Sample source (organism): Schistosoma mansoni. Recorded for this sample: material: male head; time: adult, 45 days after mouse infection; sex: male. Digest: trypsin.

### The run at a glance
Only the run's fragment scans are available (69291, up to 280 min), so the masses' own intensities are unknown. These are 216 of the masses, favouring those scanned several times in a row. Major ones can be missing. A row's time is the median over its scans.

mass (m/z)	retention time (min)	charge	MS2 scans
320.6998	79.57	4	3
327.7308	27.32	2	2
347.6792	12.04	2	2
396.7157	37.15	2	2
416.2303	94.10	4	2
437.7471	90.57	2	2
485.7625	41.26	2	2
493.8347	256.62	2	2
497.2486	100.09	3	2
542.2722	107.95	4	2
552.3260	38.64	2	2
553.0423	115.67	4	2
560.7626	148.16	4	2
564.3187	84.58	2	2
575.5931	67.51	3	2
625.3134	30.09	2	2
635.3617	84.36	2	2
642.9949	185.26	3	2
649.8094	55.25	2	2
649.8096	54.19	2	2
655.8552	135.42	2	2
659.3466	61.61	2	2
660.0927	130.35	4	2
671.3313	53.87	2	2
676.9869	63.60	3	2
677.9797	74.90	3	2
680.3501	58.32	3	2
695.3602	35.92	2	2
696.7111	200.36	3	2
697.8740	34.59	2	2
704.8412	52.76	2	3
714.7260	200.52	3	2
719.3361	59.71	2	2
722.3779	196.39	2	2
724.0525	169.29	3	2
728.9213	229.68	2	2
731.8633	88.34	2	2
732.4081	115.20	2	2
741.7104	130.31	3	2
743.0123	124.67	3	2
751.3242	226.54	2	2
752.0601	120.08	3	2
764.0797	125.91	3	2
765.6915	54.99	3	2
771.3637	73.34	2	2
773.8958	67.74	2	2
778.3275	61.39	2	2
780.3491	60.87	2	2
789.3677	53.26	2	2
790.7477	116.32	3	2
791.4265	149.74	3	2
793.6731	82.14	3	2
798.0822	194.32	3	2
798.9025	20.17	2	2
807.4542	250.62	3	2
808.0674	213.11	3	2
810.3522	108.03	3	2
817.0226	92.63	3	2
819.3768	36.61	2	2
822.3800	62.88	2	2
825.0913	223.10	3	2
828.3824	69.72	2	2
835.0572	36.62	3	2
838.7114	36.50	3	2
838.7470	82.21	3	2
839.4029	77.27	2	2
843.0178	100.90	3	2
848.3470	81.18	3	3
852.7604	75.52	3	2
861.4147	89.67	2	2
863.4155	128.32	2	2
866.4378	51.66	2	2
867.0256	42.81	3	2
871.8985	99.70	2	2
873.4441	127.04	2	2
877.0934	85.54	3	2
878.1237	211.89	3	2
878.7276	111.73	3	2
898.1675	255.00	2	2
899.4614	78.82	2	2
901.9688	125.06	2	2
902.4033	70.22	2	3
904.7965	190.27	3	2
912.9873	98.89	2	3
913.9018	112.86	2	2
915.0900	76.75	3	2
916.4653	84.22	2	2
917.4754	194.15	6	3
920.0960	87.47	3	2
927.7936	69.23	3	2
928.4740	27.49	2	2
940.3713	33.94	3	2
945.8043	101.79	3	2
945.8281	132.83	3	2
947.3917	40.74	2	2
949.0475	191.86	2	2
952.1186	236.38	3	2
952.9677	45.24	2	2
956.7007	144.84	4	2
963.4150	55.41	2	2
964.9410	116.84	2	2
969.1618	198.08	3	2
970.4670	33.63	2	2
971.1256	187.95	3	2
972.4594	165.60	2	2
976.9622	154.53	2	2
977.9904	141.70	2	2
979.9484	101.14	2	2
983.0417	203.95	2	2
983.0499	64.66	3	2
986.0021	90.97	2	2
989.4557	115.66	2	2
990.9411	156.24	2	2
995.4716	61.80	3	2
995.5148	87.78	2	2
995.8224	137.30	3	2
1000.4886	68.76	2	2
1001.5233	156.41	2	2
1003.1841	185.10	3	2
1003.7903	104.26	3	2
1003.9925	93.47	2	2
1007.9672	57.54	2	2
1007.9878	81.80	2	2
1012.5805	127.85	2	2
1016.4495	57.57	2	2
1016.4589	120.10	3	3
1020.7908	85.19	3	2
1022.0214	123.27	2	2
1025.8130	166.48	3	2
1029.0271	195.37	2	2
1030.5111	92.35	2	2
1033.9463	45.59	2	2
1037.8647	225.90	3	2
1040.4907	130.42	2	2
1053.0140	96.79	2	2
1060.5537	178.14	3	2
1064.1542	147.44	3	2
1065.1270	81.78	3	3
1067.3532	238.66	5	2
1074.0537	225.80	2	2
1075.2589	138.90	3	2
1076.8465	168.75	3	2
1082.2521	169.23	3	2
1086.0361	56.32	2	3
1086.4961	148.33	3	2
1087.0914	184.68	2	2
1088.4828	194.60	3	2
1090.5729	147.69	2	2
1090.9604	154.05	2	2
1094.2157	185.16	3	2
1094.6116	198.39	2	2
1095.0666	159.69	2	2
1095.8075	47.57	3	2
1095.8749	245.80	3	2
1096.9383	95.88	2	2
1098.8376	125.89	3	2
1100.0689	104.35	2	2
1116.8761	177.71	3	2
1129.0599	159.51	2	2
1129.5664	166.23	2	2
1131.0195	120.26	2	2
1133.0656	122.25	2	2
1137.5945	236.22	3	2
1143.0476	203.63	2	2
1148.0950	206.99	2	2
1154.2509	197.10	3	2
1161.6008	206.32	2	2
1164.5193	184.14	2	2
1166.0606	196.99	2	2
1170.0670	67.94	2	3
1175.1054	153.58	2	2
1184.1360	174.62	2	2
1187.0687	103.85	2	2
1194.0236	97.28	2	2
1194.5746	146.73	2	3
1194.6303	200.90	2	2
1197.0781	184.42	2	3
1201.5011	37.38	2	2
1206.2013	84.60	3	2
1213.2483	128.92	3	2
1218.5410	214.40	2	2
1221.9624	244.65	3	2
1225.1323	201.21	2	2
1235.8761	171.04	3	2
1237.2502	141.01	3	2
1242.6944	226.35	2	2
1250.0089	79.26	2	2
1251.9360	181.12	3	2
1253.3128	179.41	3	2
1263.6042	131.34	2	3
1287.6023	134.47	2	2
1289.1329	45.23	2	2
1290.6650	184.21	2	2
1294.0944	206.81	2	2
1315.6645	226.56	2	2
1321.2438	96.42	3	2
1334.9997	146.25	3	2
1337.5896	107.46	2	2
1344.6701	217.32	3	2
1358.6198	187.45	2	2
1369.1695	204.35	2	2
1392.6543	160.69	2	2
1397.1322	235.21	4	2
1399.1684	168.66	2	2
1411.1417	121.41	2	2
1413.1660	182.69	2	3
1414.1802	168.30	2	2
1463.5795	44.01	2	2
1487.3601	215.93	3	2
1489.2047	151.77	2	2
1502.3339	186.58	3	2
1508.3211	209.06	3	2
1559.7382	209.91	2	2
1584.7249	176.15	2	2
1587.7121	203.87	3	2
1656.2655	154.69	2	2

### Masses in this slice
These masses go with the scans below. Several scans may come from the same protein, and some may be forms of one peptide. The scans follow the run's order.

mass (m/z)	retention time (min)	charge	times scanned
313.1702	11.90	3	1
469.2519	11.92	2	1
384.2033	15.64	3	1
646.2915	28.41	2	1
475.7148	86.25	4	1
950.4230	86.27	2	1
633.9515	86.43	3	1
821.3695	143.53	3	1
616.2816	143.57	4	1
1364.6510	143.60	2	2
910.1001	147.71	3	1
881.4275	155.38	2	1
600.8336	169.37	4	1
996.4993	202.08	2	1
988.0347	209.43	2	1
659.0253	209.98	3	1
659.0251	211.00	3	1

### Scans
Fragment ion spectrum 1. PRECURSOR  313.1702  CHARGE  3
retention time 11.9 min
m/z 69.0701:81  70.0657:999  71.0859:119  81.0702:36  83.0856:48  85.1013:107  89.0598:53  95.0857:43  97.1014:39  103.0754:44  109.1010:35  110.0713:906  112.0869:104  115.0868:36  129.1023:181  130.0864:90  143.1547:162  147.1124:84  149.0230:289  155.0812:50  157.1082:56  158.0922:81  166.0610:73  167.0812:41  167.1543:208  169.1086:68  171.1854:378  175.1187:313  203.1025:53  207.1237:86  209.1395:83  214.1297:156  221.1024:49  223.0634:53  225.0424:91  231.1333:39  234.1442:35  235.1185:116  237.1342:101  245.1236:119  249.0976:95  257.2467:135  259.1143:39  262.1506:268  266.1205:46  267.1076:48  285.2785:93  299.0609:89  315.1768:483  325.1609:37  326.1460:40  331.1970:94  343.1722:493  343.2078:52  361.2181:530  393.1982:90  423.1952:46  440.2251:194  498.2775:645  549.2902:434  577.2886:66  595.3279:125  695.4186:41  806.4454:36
Proposed peptide: RGEPHVSR 99%
Peak identities: 70.0657 [imm. P], 110.0713 [imm. H], 112.0869 [imm. R-17], 157.1082 [y1-18], 158.0922 [y1-17], 175.1187 [y1], 207.1237 [int PH-28], 209.1395 [int HV-28], 214.1297 [b2], 235.1185 [int PH], 237.1342 [int HV], 245.1236 [y2-17], 262.1506 [y2], 315.1768 [a3], 325.1609 [b3-18], 326.1460 [b3-17], 343.1722 [b3], 343.2078 [y3-18], 361.2181 [y3], 423.1952 [b4-17], 440.2251 [b4], 498.2775 [y4], 549.2902 [a5], 577.2886 [b5], 595.3279 [y5]

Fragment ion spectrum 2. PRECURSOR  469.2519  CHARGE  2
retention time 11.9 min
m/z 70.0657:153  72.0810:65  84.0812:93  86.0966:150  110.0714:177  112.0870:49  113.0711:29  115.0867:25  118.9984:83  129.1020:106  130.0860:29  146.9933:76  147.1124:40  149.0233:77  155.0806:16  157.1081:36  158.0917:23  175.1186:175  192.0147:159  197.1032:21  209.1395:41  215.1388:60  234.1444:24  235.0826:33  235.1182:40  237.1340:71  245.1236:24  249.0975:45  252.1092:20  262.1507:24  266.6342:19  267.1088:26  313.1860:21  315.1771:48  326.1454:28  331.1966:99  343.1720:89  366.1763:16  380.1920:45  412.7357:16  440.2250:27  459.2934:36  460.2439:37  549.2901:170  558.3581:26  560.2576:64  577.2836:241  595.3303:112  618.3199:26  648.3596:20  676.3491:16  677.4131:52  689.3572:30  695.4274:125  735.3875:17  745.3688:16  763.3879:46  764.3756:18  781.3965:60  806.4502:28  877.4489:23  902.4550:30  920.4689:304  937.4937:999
The same neutral mass as scan 1, at another charge and at about the same time. Shared peaks include that scan's b3, b4, b5, y1, y2 and y5.
Proposed peptide: RGEPHVSR 99%
Peak identities: 70.0657 [imm. P], 72.0810 [imm. V], 110.0714 [imm. H], 112.0870 [imm. R-17], 157.1081 [y1-18], 158.0917 [y1-17], 175.1186 [y1], 197.1032 [b2-17], 245.1236 [y2-17], 262.1507 [y2], 315.1771 [a3], 326.1454 [b3-17], 343.1720 [b3], 440.2250 [b4], 460.2439 [parent-18^2], 549.2901 [a5], 560.2576 [b5-17], 577.2836 [b5], 595.3303 [y5], 648.3596 [a6], 676.3491 [b6], 735.3875 [a7], 745.3688 [b7-18], 763.3879 [b7], 781.3965 [y7], 937.4937 [parent]
Probably mixed in: IEHVKPSK (2+), giving 147.1124 [y1], 234.1444 [y2], 331.1966 [y3], 380.1920 [b3], 459.2934 [y4], 558.3581 [y5]

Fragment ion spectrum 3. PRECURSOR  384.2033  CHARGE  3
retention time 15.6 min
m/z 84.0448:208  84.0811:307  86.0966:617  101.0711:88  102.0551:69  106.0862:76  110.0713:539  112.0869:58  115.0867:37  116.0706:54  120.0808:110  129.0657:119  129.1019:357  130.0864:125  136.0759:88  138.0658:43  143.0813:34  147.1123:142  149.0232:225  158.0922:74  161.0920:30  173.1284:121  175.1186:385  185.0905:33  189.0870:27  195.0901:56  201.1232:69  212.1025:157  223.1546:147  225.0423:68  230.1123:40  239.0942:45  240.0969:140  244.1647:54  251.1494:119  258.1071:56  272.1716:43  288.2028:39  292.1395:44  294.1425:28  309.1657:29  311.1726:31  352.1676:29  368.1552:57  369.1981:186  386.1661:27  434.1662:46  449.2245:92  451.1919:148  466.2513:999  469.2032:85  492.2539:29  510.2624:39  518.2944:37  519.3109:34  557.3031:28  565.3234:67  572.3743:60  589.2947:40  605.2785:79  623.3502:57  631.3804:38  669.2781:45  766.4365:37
Proposed peptide: EQQTVVPGHR 99%
Peak identities: 84.0448 [imm. E-18], 101.0711 [imm. Q], 102.0551 [a1], 110.0713 [imm. H], 112.0869 [imm. R-17], 158.0922 [y1-17], 175.1186 [y1], 230.1123 [a2], 240.0969 [b2-18], 258.1071 [b2], 292.1395 [int PGH], 368.1552 [b3-18], 369.1981 [y3], 386.1661 [b3], 449.2245 [y4-17], 466.2513 [y4], 469.2032 [b4-18], 565.3234 [y5]

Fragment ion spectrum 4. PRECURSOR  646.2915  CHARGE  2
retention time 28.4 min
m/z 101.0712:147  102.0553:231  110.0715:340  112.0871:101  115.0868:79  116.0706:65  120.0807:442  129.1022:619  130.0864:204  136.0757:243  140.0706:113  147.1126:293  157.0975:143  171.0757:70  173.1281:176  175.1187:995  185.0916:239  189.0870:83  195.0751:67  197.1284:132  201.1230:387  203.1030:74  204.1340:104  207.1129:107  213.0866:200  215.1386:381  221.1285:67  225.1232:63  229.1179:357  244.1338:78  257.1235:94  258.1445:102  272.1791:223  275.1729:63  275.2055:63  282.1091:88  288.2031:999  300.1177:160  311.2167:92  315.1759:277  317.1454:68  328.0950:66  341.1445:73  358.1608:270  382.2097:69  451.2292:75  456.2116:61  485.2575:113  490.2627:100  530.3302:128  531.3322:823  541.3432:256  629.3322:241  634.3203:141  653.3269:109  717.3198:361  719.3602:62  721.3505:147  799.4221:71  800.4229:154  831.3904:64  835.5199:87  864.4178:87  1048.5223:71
Proposed peptide: TSQNDAEGDLGGK 90%
Peak identities: 101.0712 [imm. Q], 102.0553 [imm. E], 129.1022 [y1-18], 130.0864 [y1-17], 147.1126 [y1], 171.0757 [b2-18], 189.0870 [b2], 204.1340 [y2], 244.1338 [y3-17], 300.1177 [b3-17], 317.1454 [b3]

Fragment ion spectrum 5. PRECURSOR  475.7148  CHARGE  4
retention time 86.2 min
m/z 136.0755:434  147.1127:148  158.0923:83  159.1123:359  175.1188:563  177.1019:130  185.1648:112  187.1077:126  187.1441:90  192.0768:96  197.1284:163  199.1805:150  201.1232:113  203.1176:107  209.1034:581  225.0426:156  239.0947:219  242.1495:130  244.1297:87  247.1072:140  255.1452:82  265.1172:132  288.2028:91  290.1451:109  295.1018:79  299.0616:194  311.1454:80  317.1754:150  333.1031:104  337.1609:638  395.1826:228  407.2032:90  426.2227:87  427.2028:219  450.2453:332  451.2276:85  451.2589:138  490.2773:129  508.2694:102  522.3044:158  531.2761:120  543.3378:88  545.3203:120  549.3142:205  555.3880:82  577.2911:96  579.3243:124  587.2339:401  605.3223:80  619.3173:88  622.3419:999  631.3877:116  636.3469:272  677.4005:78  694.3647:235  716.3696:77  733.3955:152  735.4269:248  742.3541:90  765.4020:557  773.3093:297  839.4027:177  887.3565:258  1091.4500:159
Proposed peptide: AHQLVMEGFNWC(+57.02)HDR 99%
Peak identities: 158.0923 [y1-17], 175.1188 [y1], 209.1034 [b2], 290.1451 [y2], 337.1609 [b3], 427.2028 [y3], 450.2453 [b4], 549.3142 [b5], 587.2339 [y4], 773.3093 [y5], 887.3565 [y6], 1091.4500 [y8]

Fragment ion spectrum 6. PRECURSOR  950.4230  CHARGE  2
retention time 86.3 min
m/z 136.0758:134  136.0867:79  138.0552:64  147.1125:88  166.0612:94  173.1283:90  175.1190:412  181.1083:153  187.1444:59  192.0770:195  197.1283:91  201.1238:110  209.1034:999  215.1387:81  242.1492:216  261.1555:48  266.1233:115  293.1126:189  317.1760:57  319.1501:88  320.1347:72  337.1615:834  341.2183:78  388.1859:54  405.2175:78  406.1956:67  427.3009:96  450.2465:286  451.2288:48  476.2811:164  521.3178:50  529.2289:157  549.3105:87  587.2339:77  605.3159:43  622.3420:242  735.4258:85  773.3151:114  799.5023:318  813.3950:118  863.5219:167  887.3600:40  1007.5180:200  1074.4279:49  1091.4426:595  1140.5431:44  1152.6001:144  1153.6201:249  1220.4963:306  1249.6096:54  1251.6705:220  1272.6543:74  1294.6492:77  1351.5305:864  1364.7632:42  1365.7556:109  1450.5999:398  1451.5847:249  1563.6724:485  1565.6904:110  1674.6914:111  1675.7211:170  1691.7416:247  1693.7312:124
The same neutral mass as scan 5, in a different charge state and at about the same time. Shared peaks include scan 5's b3, b4, b5, y1, y4, y5, y6 and y8.
Proposed peptide: AHQLVMEGFNWC(+57.02)HDR 99%
Peak identities: 175.1190 [y1], 181.1083 [a2], 209.1034 [b2], 242.1492 [int QL], 266.1233 [int HQ], 319.1501 [b3-18], 320.1347 [b3-17], 337.1615 [b3], 341.2183 [int QLV], 450.2465 [b4], 521.3178 [a5], 549.3105 [b5], 587.2339 [y4], 773.3151 [y5], 887.3600 [y6], 1074.4279 [y8-17], 1091.4426 [y8], 1220.4963 [y9], 1351.5305 [y10], 1450.5999 [y11], 1563.6724 [y12], 1691.7416 [y13]

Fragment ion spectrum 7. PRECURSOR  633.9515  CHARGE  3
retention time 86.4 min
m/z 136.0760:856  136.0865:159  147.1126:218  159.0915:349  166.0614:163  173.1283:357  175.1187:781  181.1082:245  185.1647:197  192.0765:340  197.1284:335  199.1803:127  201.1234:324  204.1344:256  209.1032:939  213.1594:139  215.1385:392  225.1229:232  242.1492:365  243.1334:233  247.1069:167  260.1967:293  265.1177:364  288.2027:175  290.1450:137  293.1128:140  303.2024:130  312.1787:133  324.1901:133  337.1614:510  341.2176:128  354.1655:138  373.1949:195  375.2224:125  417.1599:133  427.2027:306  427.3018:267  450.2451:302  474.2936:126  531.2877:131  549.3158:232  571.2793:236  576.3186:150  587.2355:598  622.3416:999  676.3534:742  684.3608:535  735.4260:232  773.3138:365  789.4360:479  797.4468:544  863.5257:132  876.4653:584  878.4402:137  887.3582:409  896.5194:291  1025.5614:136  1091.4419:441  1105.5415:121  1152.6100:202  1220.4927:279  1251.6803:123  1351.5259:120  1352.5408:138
The same neutral mass as scan 6, in a different charge state and at about the same time. Shared peaks include that scan's b5, y1, y4, y5, y6, y8, y9 and y10.
Proposed peptide: AHQLVMEGFNWC(+57.02)HDR 99%
Peak identities: 159.0915 [imm. W], 175.1187 [y1], 181.1082 [a2], 209.1032 [b2], 290.1450 [y2], 337.1614 [b3], 341.2176 [int QLV], 427.2027 [y3], 450.2451 [b4], 549.3158 [b5], 587.2355 [y4], 773.3138 [y5], 887.3582 [y6], 1091.4419 [y8], 1220.4927 [y9], 1351.5259 [y10], 1352.5408 [y10 M+1]
Probably mixed in: EYLQLVSSDKLPVNHR (3+), giving 293.1128 [b2], 312.1787 [y2], 622.3416 [y5], 735.4260 [y6], 863.5257 [y7], 1152.6100 [y10], 1251.6803 [y11]

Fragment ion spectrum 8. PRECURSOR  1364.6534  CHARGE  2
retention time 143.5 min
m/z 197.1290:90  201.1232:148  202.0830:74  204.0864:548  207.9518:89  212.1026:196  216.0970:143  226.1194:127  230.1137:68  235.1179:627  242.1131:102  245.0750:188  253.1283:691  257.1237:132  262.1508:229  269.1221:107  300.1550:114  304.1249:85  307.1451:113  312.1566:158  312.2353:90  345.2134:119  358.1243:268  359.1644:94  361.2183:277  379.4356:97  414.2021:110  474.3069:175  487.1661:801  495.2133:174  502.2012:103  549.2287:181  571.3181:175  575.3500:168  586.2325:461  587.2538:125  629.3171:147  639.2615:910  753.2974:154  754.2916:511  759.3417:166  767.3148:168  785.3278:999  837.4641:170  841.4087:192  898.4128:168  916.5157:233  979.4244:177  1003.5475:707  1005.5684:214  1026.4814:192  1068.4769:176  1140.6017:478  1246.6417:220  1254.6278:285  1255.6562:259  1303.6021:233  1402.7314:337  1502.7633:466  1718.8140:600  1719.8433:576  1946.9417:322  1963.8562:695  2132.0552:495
Proposed peptide: GAGYTFGQDISETFNHSNNLTLVSR 90%
Peak identities: 262.1508 [y2], 361.2183 [y3], 474.3069 [y4], 575.3500 [y5], 916.5157 [y8], 1003.5475 [y9], 1068.4769 [b20-18^2], 1140.6017 [y10], 1254.6278 [y11], 1502.7633 [y13], 1718.8140 [y15], 1946.9417 [y17], 2132.0552 [y19]

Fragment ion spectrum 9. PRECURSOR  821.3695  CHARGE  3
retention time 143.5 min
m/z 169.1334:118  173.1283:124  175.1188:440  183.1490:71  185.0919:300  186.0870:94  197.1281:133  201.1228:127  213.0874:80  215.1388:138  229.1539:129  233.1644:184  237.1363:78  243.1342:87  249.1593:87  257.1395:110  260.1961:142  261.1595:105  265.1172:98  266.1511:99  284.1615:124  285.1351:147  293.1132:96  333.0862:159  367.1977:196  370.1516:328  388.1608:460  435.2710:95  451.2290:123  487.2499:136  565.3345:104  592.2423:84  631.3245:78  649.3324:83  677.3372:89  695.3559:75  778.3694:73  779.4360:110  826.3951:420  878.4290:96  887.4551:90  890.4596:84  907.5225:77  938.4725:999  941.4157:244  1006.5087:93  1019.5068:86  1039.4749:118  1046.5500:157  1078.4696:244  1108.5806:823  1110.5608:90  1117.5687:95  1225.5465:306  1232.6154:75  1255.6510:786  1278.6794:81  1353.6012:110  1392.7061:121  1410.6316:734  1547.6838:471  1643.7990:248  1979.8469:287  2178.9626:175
Proposed peptide: SPVTVC(+57.02)GDVHGQFHDMMELFR 99%
Peak identities: 175.1188 [y1], 185.0919 [b2], 266.1511 [b3-18], 284.1615 [b3], 333.0862 [int C(+57.02)GD], 367.1977 [b4-18], 435.2710 [y3], 677.3372 [y5-18], 695.3559 [y5], 826.3951 [y6], 941.4157 [y7], 1078.4696 [y8], 1225.5465 [y9], 1353.6012 [y10], 1410.6316 [y11], 1547.6838 [y12], 2178.9626 [y18]

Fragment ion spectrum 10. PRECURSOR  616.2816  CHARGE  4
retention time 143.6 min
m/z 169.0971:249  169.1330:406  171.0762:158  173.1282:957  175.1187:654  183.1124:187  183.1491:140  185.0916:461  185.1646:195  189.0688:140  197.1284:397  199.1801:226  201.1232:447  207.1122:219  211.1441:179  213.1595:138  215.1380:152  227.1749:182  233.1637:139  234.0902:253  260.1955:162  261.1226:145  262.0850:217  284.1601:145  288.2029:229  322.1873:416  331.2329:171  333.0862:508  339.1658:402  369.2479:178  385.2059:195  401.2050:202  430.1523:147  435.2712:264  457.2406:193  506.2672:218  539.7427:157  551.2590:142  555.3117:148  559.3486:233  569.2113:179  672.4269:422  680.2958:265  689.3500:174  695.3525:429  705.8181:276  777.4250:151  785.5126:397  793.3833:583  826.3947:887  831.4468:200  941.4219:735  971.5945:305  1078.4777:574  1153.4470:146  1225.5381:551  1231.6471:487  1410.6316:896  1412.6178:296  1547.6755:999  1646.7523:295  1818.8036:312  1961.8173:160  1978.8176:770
Same neutral mass as scan 9, at another charge and at about the same time. Shared peaks include that scan's y3, y5, y6, y7, y8, y9, y11 and y12.
Proposed peptide: SPVTVC(+57.02)GDVHGQFHDMMELFR 99%
Peak identities: 169.1330 [int PV-28], 173.1282 [int VT-28], 175.1187 [y1], 183.1124 [int VT-18], 185.0916 [b2], 197.1284 [int PV], 201.1232 [int VT], 284.1601 [b3], 322.1873 [y2], 333.0862 [int C(+57.02)GD], 385.2059 [b4], 435.2712 [y3], 539.7427 [y8^2], 695.3525 [y5], 705.8181 [y11^2], 826.3947 [y6], 941.4219 [y7], 1078.4777 [y8], 1225.5381 [y9], 1410.6316 [y11], 1547.6755 [y12], 1646.7523 [y13], 1818.8036 [y15], 1961.8173 [y16-17], 1978.8176 [y16]

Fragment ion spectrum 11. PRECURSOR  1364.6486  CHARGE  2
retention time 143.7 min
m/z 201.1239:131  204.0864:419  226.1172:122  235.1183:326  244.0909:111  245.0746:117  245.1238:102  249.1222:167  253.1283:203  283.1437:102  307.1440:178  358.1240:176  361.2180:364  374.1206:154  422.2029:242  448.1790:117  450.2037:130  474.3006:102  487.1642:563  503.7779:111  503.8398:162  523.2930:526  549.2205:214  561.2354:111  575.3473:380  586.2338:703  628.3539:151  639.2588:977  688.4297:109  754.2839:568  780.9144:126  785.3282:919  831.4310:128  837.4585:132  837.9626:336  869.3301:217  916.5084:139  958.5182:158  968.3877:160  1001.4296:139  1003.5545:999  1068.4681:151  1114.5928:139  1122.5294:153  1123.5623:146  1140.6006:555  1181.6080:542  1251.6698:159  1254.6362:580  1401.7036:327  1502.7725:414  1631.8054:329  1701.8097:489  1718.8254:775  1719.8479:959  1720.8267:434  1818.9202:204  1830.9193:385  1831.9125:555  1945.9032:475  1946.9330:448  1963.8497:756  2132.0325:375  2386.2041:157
Same precursor as scan 8 and at about the same time. The peaks in common include scan 8's y8, y9, y10, y11, y13, y15, y17 and y19.
Proposed peptide: GAGYTFGQDISETFNHSNNLTLVSR 99%
Peak identities: 245.1238 [y2-17], 361.2180 [y3], 422.2029 [a5], 448.1790 [int FGQD], 450.2037 [b5], 474.3006 [y4], 575.3473 [y5], 688.4297 [y6], 916.5084 [y8], 1003.5545 [y9], 1068.4681 [b20-18^2], 1123.5623 [y10-17], 1140.6006 [y10], 1254.6362 [y11], 1401.7036 [y12], 1502.7725 [y13], 1631.8054 [y14], 1701.8097 [y15-17], 1718.8254 [y15], 1831.9125 [y16], 1946.9330 [y17], 2132.0325 [y19]

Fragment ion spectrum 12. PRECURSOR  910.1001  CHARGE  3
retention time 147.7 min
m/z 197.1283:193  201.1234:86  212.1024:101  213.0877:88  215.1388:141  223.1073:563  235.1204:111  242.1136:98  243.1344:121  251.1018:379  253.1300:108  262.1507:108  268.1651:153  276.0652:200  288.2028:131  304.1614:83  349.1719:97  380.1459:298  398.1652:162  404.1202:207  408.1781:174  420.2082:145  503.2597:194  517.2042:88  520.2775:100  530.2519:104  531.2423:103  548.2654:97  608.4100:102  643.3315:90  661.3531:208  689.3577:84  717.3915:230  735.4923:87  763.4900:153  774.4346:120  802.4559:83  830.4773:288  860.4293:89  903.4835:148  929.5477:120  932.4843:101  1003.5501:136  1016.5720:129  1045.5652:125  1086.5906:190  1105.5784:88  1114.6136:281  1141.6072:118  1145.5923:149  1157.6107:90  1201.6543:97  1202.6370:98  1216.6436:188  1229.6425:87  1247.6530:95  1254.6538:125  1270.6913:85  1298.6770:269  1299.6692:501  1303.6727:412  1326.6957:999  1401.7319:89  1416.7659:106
Same neutral mass as scan 11, at another charge, but 4 min later. The peaks in common include scan 11's y9, y11 and y12.
Proposed peptide: GAGYTFGQDISETFNHSNNLTLVSR 60%
Peak identities: 262.1507 [y2], 1003.5501 [y9], 1254.6538 [y11], 1401.7319 [y12]

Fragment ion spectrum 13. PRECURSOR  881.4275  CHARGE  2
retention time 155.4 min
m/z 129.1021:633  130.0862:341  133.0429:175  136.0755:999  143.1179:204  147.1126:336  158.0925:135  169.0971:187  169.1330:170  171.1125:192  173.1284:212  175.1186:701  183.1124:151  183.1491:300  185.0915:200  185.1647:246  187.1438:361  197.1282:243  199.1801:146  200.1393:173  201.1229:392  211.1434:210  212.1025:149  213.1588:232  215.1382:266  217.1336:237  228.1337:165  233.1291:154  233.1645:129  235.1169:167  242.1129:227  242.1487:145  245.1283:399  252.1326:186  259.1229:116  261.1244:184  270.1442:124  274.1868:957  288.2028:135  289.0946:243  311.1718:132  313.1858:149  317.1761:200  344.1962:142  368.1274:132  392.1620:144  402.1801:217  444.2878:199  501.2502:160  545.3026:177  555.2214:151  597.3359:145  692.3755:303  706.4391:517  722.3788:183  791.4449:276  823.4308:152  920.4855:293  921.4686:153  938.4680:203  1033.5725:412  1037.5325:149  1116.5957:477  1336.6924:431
Proposed peptide: TLM(+15.99)GYM(+15.99)LEVFGVDVR 99%
Peak identities: 136.0755 [imm. Y], 158.0925 [y1-17], 175.1186 [y1], 187.1438 [a2], 197.1282 [b2-18], 215.1382 [b2], 274.1868 [y2], 368.1274 [int M(+15.99)GY], 545.3026 [y5], 692.3755 [y6], 791.4449 [y7], 920.4855 [y8], 1033.5725 [y9], 1336.6924 [y12-64]

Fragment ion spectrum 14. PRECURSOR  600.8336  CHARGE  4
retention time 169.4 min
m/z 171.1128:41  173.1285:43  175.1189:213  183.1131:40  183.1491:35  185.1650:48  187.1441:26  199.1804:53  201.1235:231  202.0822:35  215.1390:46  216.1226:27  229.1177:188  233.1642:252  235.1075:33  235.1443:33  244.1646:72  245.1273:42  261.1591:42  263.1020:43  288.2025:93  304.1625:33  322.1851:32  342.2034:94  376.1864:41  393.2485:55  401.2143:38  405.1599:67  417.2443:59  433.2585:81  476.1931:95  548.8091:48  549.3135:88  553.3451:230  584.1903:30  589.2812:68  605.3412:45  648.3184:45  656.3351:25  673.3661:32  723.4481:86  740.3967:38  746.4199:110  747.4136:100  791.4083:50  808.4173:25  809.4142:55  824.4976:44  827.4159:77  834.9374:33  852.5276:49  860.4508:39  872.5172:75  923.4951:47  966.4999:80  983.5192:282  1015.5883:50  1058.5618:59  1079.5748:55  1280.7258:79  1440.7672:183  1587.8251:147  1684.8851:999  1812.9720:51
Proposed peptide: FLDIVKPFC(+57.02)AILPEISRPER 99%
Peak identities: 173.1285 [int IS-28], 175.1189 [y1], 183.1131 [int IS-18], 201.1235 [int IS], 229.1177 [int LD], 233.1642 [a2], 245.1273 [int PF], 261.1591 [b2], 304.1625 [y2], 342.2034 [int LDI], 376.1864 [b3], 401.2143 [y3], 405.1599 [int PFC(+57.02)], 476.1931 [int PFC(+57.02)A], 548.8091 [y9^2], 589.2812 [int PFC(+57.02)AI], 605.3412 [y10^2], 740.3967 [y6-17], 966.4999 [y8-17], 983.5192 [y8], 1079.5748 [y9-17], 1280.7258 [y11], 1440.7672 [y12], 1587.8251 [y13], 1684.8851 [y14], 1812.9720 [y15]

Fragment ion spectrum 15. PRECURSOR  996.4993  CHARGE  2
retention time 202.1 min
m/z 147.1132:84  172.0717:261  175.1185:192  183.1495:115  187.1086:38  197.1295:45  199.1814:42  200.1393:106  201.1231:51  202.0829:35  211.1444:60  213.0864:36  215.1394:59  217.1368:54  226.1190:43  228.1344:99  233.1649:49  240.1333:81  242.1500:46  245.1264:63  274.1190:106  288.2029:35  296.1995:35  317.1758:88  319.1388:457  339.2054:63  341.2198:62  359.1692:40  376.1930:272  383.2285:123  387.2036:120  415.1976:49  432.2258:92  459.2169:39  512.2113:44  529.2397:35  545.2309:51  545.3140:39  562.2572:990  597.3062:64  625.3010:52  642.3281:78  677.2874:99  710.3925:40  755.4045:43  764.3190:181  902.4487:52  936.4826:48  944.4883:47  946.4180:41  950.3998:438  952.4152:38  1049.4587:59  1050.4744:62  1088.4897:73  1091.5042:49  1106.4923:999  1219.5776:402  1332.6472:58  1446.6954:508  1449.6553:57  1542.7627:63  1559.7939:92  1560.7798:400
Proposed peptide: GNFIINLLGVWSDGEGGSR as its M+1 isotope 98%
Peak identities: 172.0717 [b2], 175.1185 [y1], 200.1393 [int IN-28], 202.0829 [int GGS], 228.1344 [int IN], 245.1264 [y2-17], 274.1190 [int WS], 319.1388 [b3], 341.2198 [int IIN], 359.1692 [y4-17], 376.1930 [y4], 415.1976 [b4-17], 432.2258 [b4], 545.2309 [y6-17], 545.3140 [b5], 562.2572 [y6], 642.3281 [b6-17], 677.2874 [y7], 755.4045 [b7-17], 764.3190 [y8], 950.3998 [y9], 1049.4587 [y10], 1088.4897 [y11-18], 1106.4923 [y11], 1219.5776 [y12], 1332.6472 [y13], 1446.6954 [y14], 1542.7627 [y15-17], 1559.7939 [y15]

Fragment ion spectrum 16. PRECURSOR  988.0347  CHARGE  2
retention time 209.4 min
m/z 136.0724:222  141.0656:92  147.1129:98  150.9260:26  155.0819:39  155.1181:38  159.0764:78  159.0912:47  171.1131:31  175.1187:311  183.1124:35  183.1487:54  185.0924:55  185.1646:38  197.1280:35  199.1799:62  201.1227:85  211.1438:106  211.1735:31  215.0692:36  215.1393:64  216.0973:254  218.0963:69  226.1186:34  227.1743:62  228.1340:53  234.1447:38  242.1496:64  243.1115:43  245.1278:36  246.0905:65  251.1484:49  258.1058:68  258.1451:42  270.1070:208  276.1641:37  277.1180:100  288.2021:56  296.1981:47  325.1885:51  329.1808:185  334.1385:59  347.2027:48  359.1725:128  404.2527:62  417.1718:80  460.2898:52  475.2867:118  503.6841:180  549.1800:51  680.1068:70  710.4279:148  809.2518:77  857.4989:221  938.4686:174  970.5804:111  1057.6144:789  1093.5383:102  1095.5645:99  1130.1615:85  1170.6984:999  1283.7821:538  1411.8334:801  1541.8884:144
Proposed peptide: GTEFEGAIISLFHLLATR 99%
Peak identities: 141.0656 [b2-18], 159.0764 [b2], 175.1187 [y1], 183.1124 [int IS-18], 199.1799 [int II-28], 201.1227 [int IS], 227.1743 [int II], 242.1496 [int GAI], 251.1484 [int HL], 258.1058 [int EGA], 270.1070 [b3-18], 276.1641 [y2], 277.1180 [int EF], 334.1385 [int FEG], 347.2027 [y3], 417.1718 [b4-18], 460.2898 [y4], 710.4279 [y6], 857.4989 [y7], 970.5804 [y8], 1057.6144 [y9], 1170.6984 [y10], 1283.7821 [y11], 1411.8334 [y13]

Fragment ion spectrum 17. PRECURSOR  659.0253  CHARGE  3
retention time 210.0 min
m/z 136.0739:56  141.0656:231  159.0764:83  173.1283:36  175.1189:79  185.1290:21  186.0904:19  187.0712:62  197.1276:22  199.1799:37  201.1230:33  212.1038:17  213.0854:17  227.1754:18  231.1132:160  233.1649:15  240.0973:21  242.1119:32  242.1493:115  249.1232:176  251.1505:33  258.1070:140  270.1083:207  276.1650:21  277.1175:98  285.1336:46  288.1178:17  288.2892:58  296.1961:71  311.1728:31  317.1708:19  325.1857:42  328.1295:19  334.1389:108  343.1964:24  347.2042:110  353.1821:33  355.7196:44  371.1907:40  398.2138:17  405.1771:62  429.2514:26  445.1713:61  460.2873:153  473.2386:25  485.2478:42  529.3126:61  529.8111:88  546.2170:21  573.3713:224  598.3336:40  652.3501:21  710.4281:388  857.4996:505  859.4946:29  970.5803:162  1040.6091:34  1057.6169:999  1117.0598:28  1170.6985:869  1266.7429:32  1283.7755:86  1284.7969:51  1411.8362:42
Same neutral mass as scan 16, in a different charge state. Recurring here: scan 16's y4, y6, y7, y8, y9, y10, y11 and y13.
Proposed peptide: GTEFEGAIISLFHLLATR 99%
Peak identities: 141.0656 [b2-18], 159.0764 [b2], 173.1283 [int IS-28], 175.1189 [y1], 185.1290 [int AI], 187.0712 [int EG], 199.1799 [int II-28], 201.1230 [int IS], 227.1754 [int II], 240.0973 [int EGA-18], 242.1493 [int GAI], 249.1232 [int EF-28], 251.1505 [int HL], 258.1070 [int EGA], 270.1083 [b3-18], 276.1650 [y2], 277.1175 [int EF], 285.1336 [int FH], 288.1178 [b3], 334.1389 [int FEG], 347.2042 [y3], 355.7196 [y6^2], 371.1907 [int EGAI], 405.1771 [int FEGA], 429.2514 [y7^2], 460.2873 [y4], 485.2478 [int SLFH], 529.3126 [y9^2], 546.2170 [b5-18], 573.3713 [y5], 710.4281 [y6], 857.4996 [y7], 970.5803 [y8], 1057.6169 [y9], 1170.6985 [y10], 1266.7429 [y11-17], 1283.7755 [y11], 1411.8362 [y13]

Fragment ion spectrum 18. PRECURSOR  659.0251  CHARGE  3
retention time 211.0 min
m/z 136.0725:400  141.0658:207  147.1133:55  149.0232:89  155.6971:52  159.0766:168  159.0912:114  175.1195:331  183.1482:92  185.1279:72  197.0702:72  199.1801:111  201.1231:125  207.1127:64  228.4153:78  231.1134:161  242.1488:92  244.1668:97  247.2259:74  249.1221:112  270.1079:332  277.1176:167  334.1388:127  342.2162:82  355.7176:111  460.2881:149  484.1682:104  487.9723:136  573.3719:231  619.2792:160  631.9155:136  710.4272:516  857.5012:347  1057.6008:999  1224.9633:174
Same precursor as scan 17. Recurring here: that scan's b2, y1, y4, y5, y6, y6^2, y7 and y9.
Proposed peptide: GTEFEGAIISLFHLLATR 90%
Peak identities: 141.0658 [b2-18], 159.0766 [b2], 175.1195 [y1], 185.1279 [int AI], 201.1231 [int IS], 242.1488 [int GAI], 249.1221 [int EF-28], 270.1079 [b3-18], 277.1176 [int EF], 334.1388 [int FEG], 355.7176 [y6^2], 460.2881 [y4], 573.3719 [y5], 710.4272 [y6], 857.5012 [y7], 1057.6008 [y9]

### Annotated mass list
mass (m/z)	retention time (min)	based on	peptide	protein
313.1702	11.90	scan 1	RGEPHVSR	Serine/threonine-protein phosphatase (C1LZY9)
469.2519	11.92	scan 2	RGEPHVSR	Serine/threonine-protein phosphatase (C1LZY9)
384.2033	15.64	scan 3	EQQTVVPGHR	Putative preprotein translocase secy subunit (Sec61) (G4VHS1)
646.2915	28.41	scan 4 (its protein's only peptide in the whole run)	TSQNDAEGDLGGK	Eukaryotic release factor 3-related (Erfs) (Hbs1-like) (A0A5K4EMQ9) (rests on one peptide)
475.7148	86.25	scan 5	AHQLVMEGFNWC(+57.02)HDR	Serine/threonine-protein phosphatase (C1LZY9)
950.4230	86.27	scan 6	AHQLVMEGFNWC(+57.02)HDR	Serine/threonine-protein phosphatase (C1LZY9)
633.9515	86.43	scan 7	AHQLVMEGFNWC(+57.02)HDR	Serine/threonine-protein phosphatase (C1LZY9)
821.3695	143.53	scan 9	SPVTVC(+57.02)GDVHGQFHDMMELFR	Serine/threonine-protein phosphatase (C1LZY9)
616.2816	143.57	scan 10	SPVTVC(+57.02)GDVHGQFHDMMELFR	Serine/threonine-protein phosphatase (C1LZY9)
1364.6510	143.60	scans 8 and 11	GAGYTFGQDISETFNHSNNLTLVSR	Serine/threonine-protein phosphatase (C1LZY9)
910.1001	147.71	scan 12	GAGYTFGQDISETFNHSNNLTLVSR (uncertain)	Serine/threonine-protein phosphatase (C1LZY9), if the peptide is right
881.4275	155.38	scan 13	TLM(+15.99)GYM(+15.99)LEVFGVDVR	PRA1 family protein (G4VBX1)
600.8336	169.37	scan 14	FLDIVKPFC(+57.02)AILPEISRPER	Putative preprotein translocase secy subunit (Sec61) (G4VHS1)
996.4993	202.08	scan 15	GNFIINLLGVWSDGEGGSR as its M+1 isotope	Putative preprotein translocase secy subunit (Sec61) (G4VHS1)
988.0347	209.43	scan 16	GTEFEGAIISLFHLLATR	Putative preprotein translocase secy subunit (Sec61) (G4VHS1)
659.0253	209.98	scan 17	GTEFEGAIISLFHLLATR	Putative preprotein translocase secy subunit (Sec61) (G4VHS1)
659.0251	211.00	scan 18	GTEFEGAIISLFHLLATR	Putative preprotein translocase secy subunit (Sec61) (G4VHS1)

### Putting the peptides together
- Scans 1, 2, 5, 6, 7, 8, 9, 10 and 11: 4 peptides of Serine/threonine-protein phosphatase (C1LZY9). These scans cover residues 52-72, 217-256 and 297-304 of its 311 residues. Scan 12 may belong here too.
- Scans 3, 14, 15, 16, 17 and 18: 4 peptides of Putative preprotein translocase secy subunit (Sec61) (G4VHS1). These scans cover residues 5-24, 206-223, 314-332 and 394-403 of its 475 residues.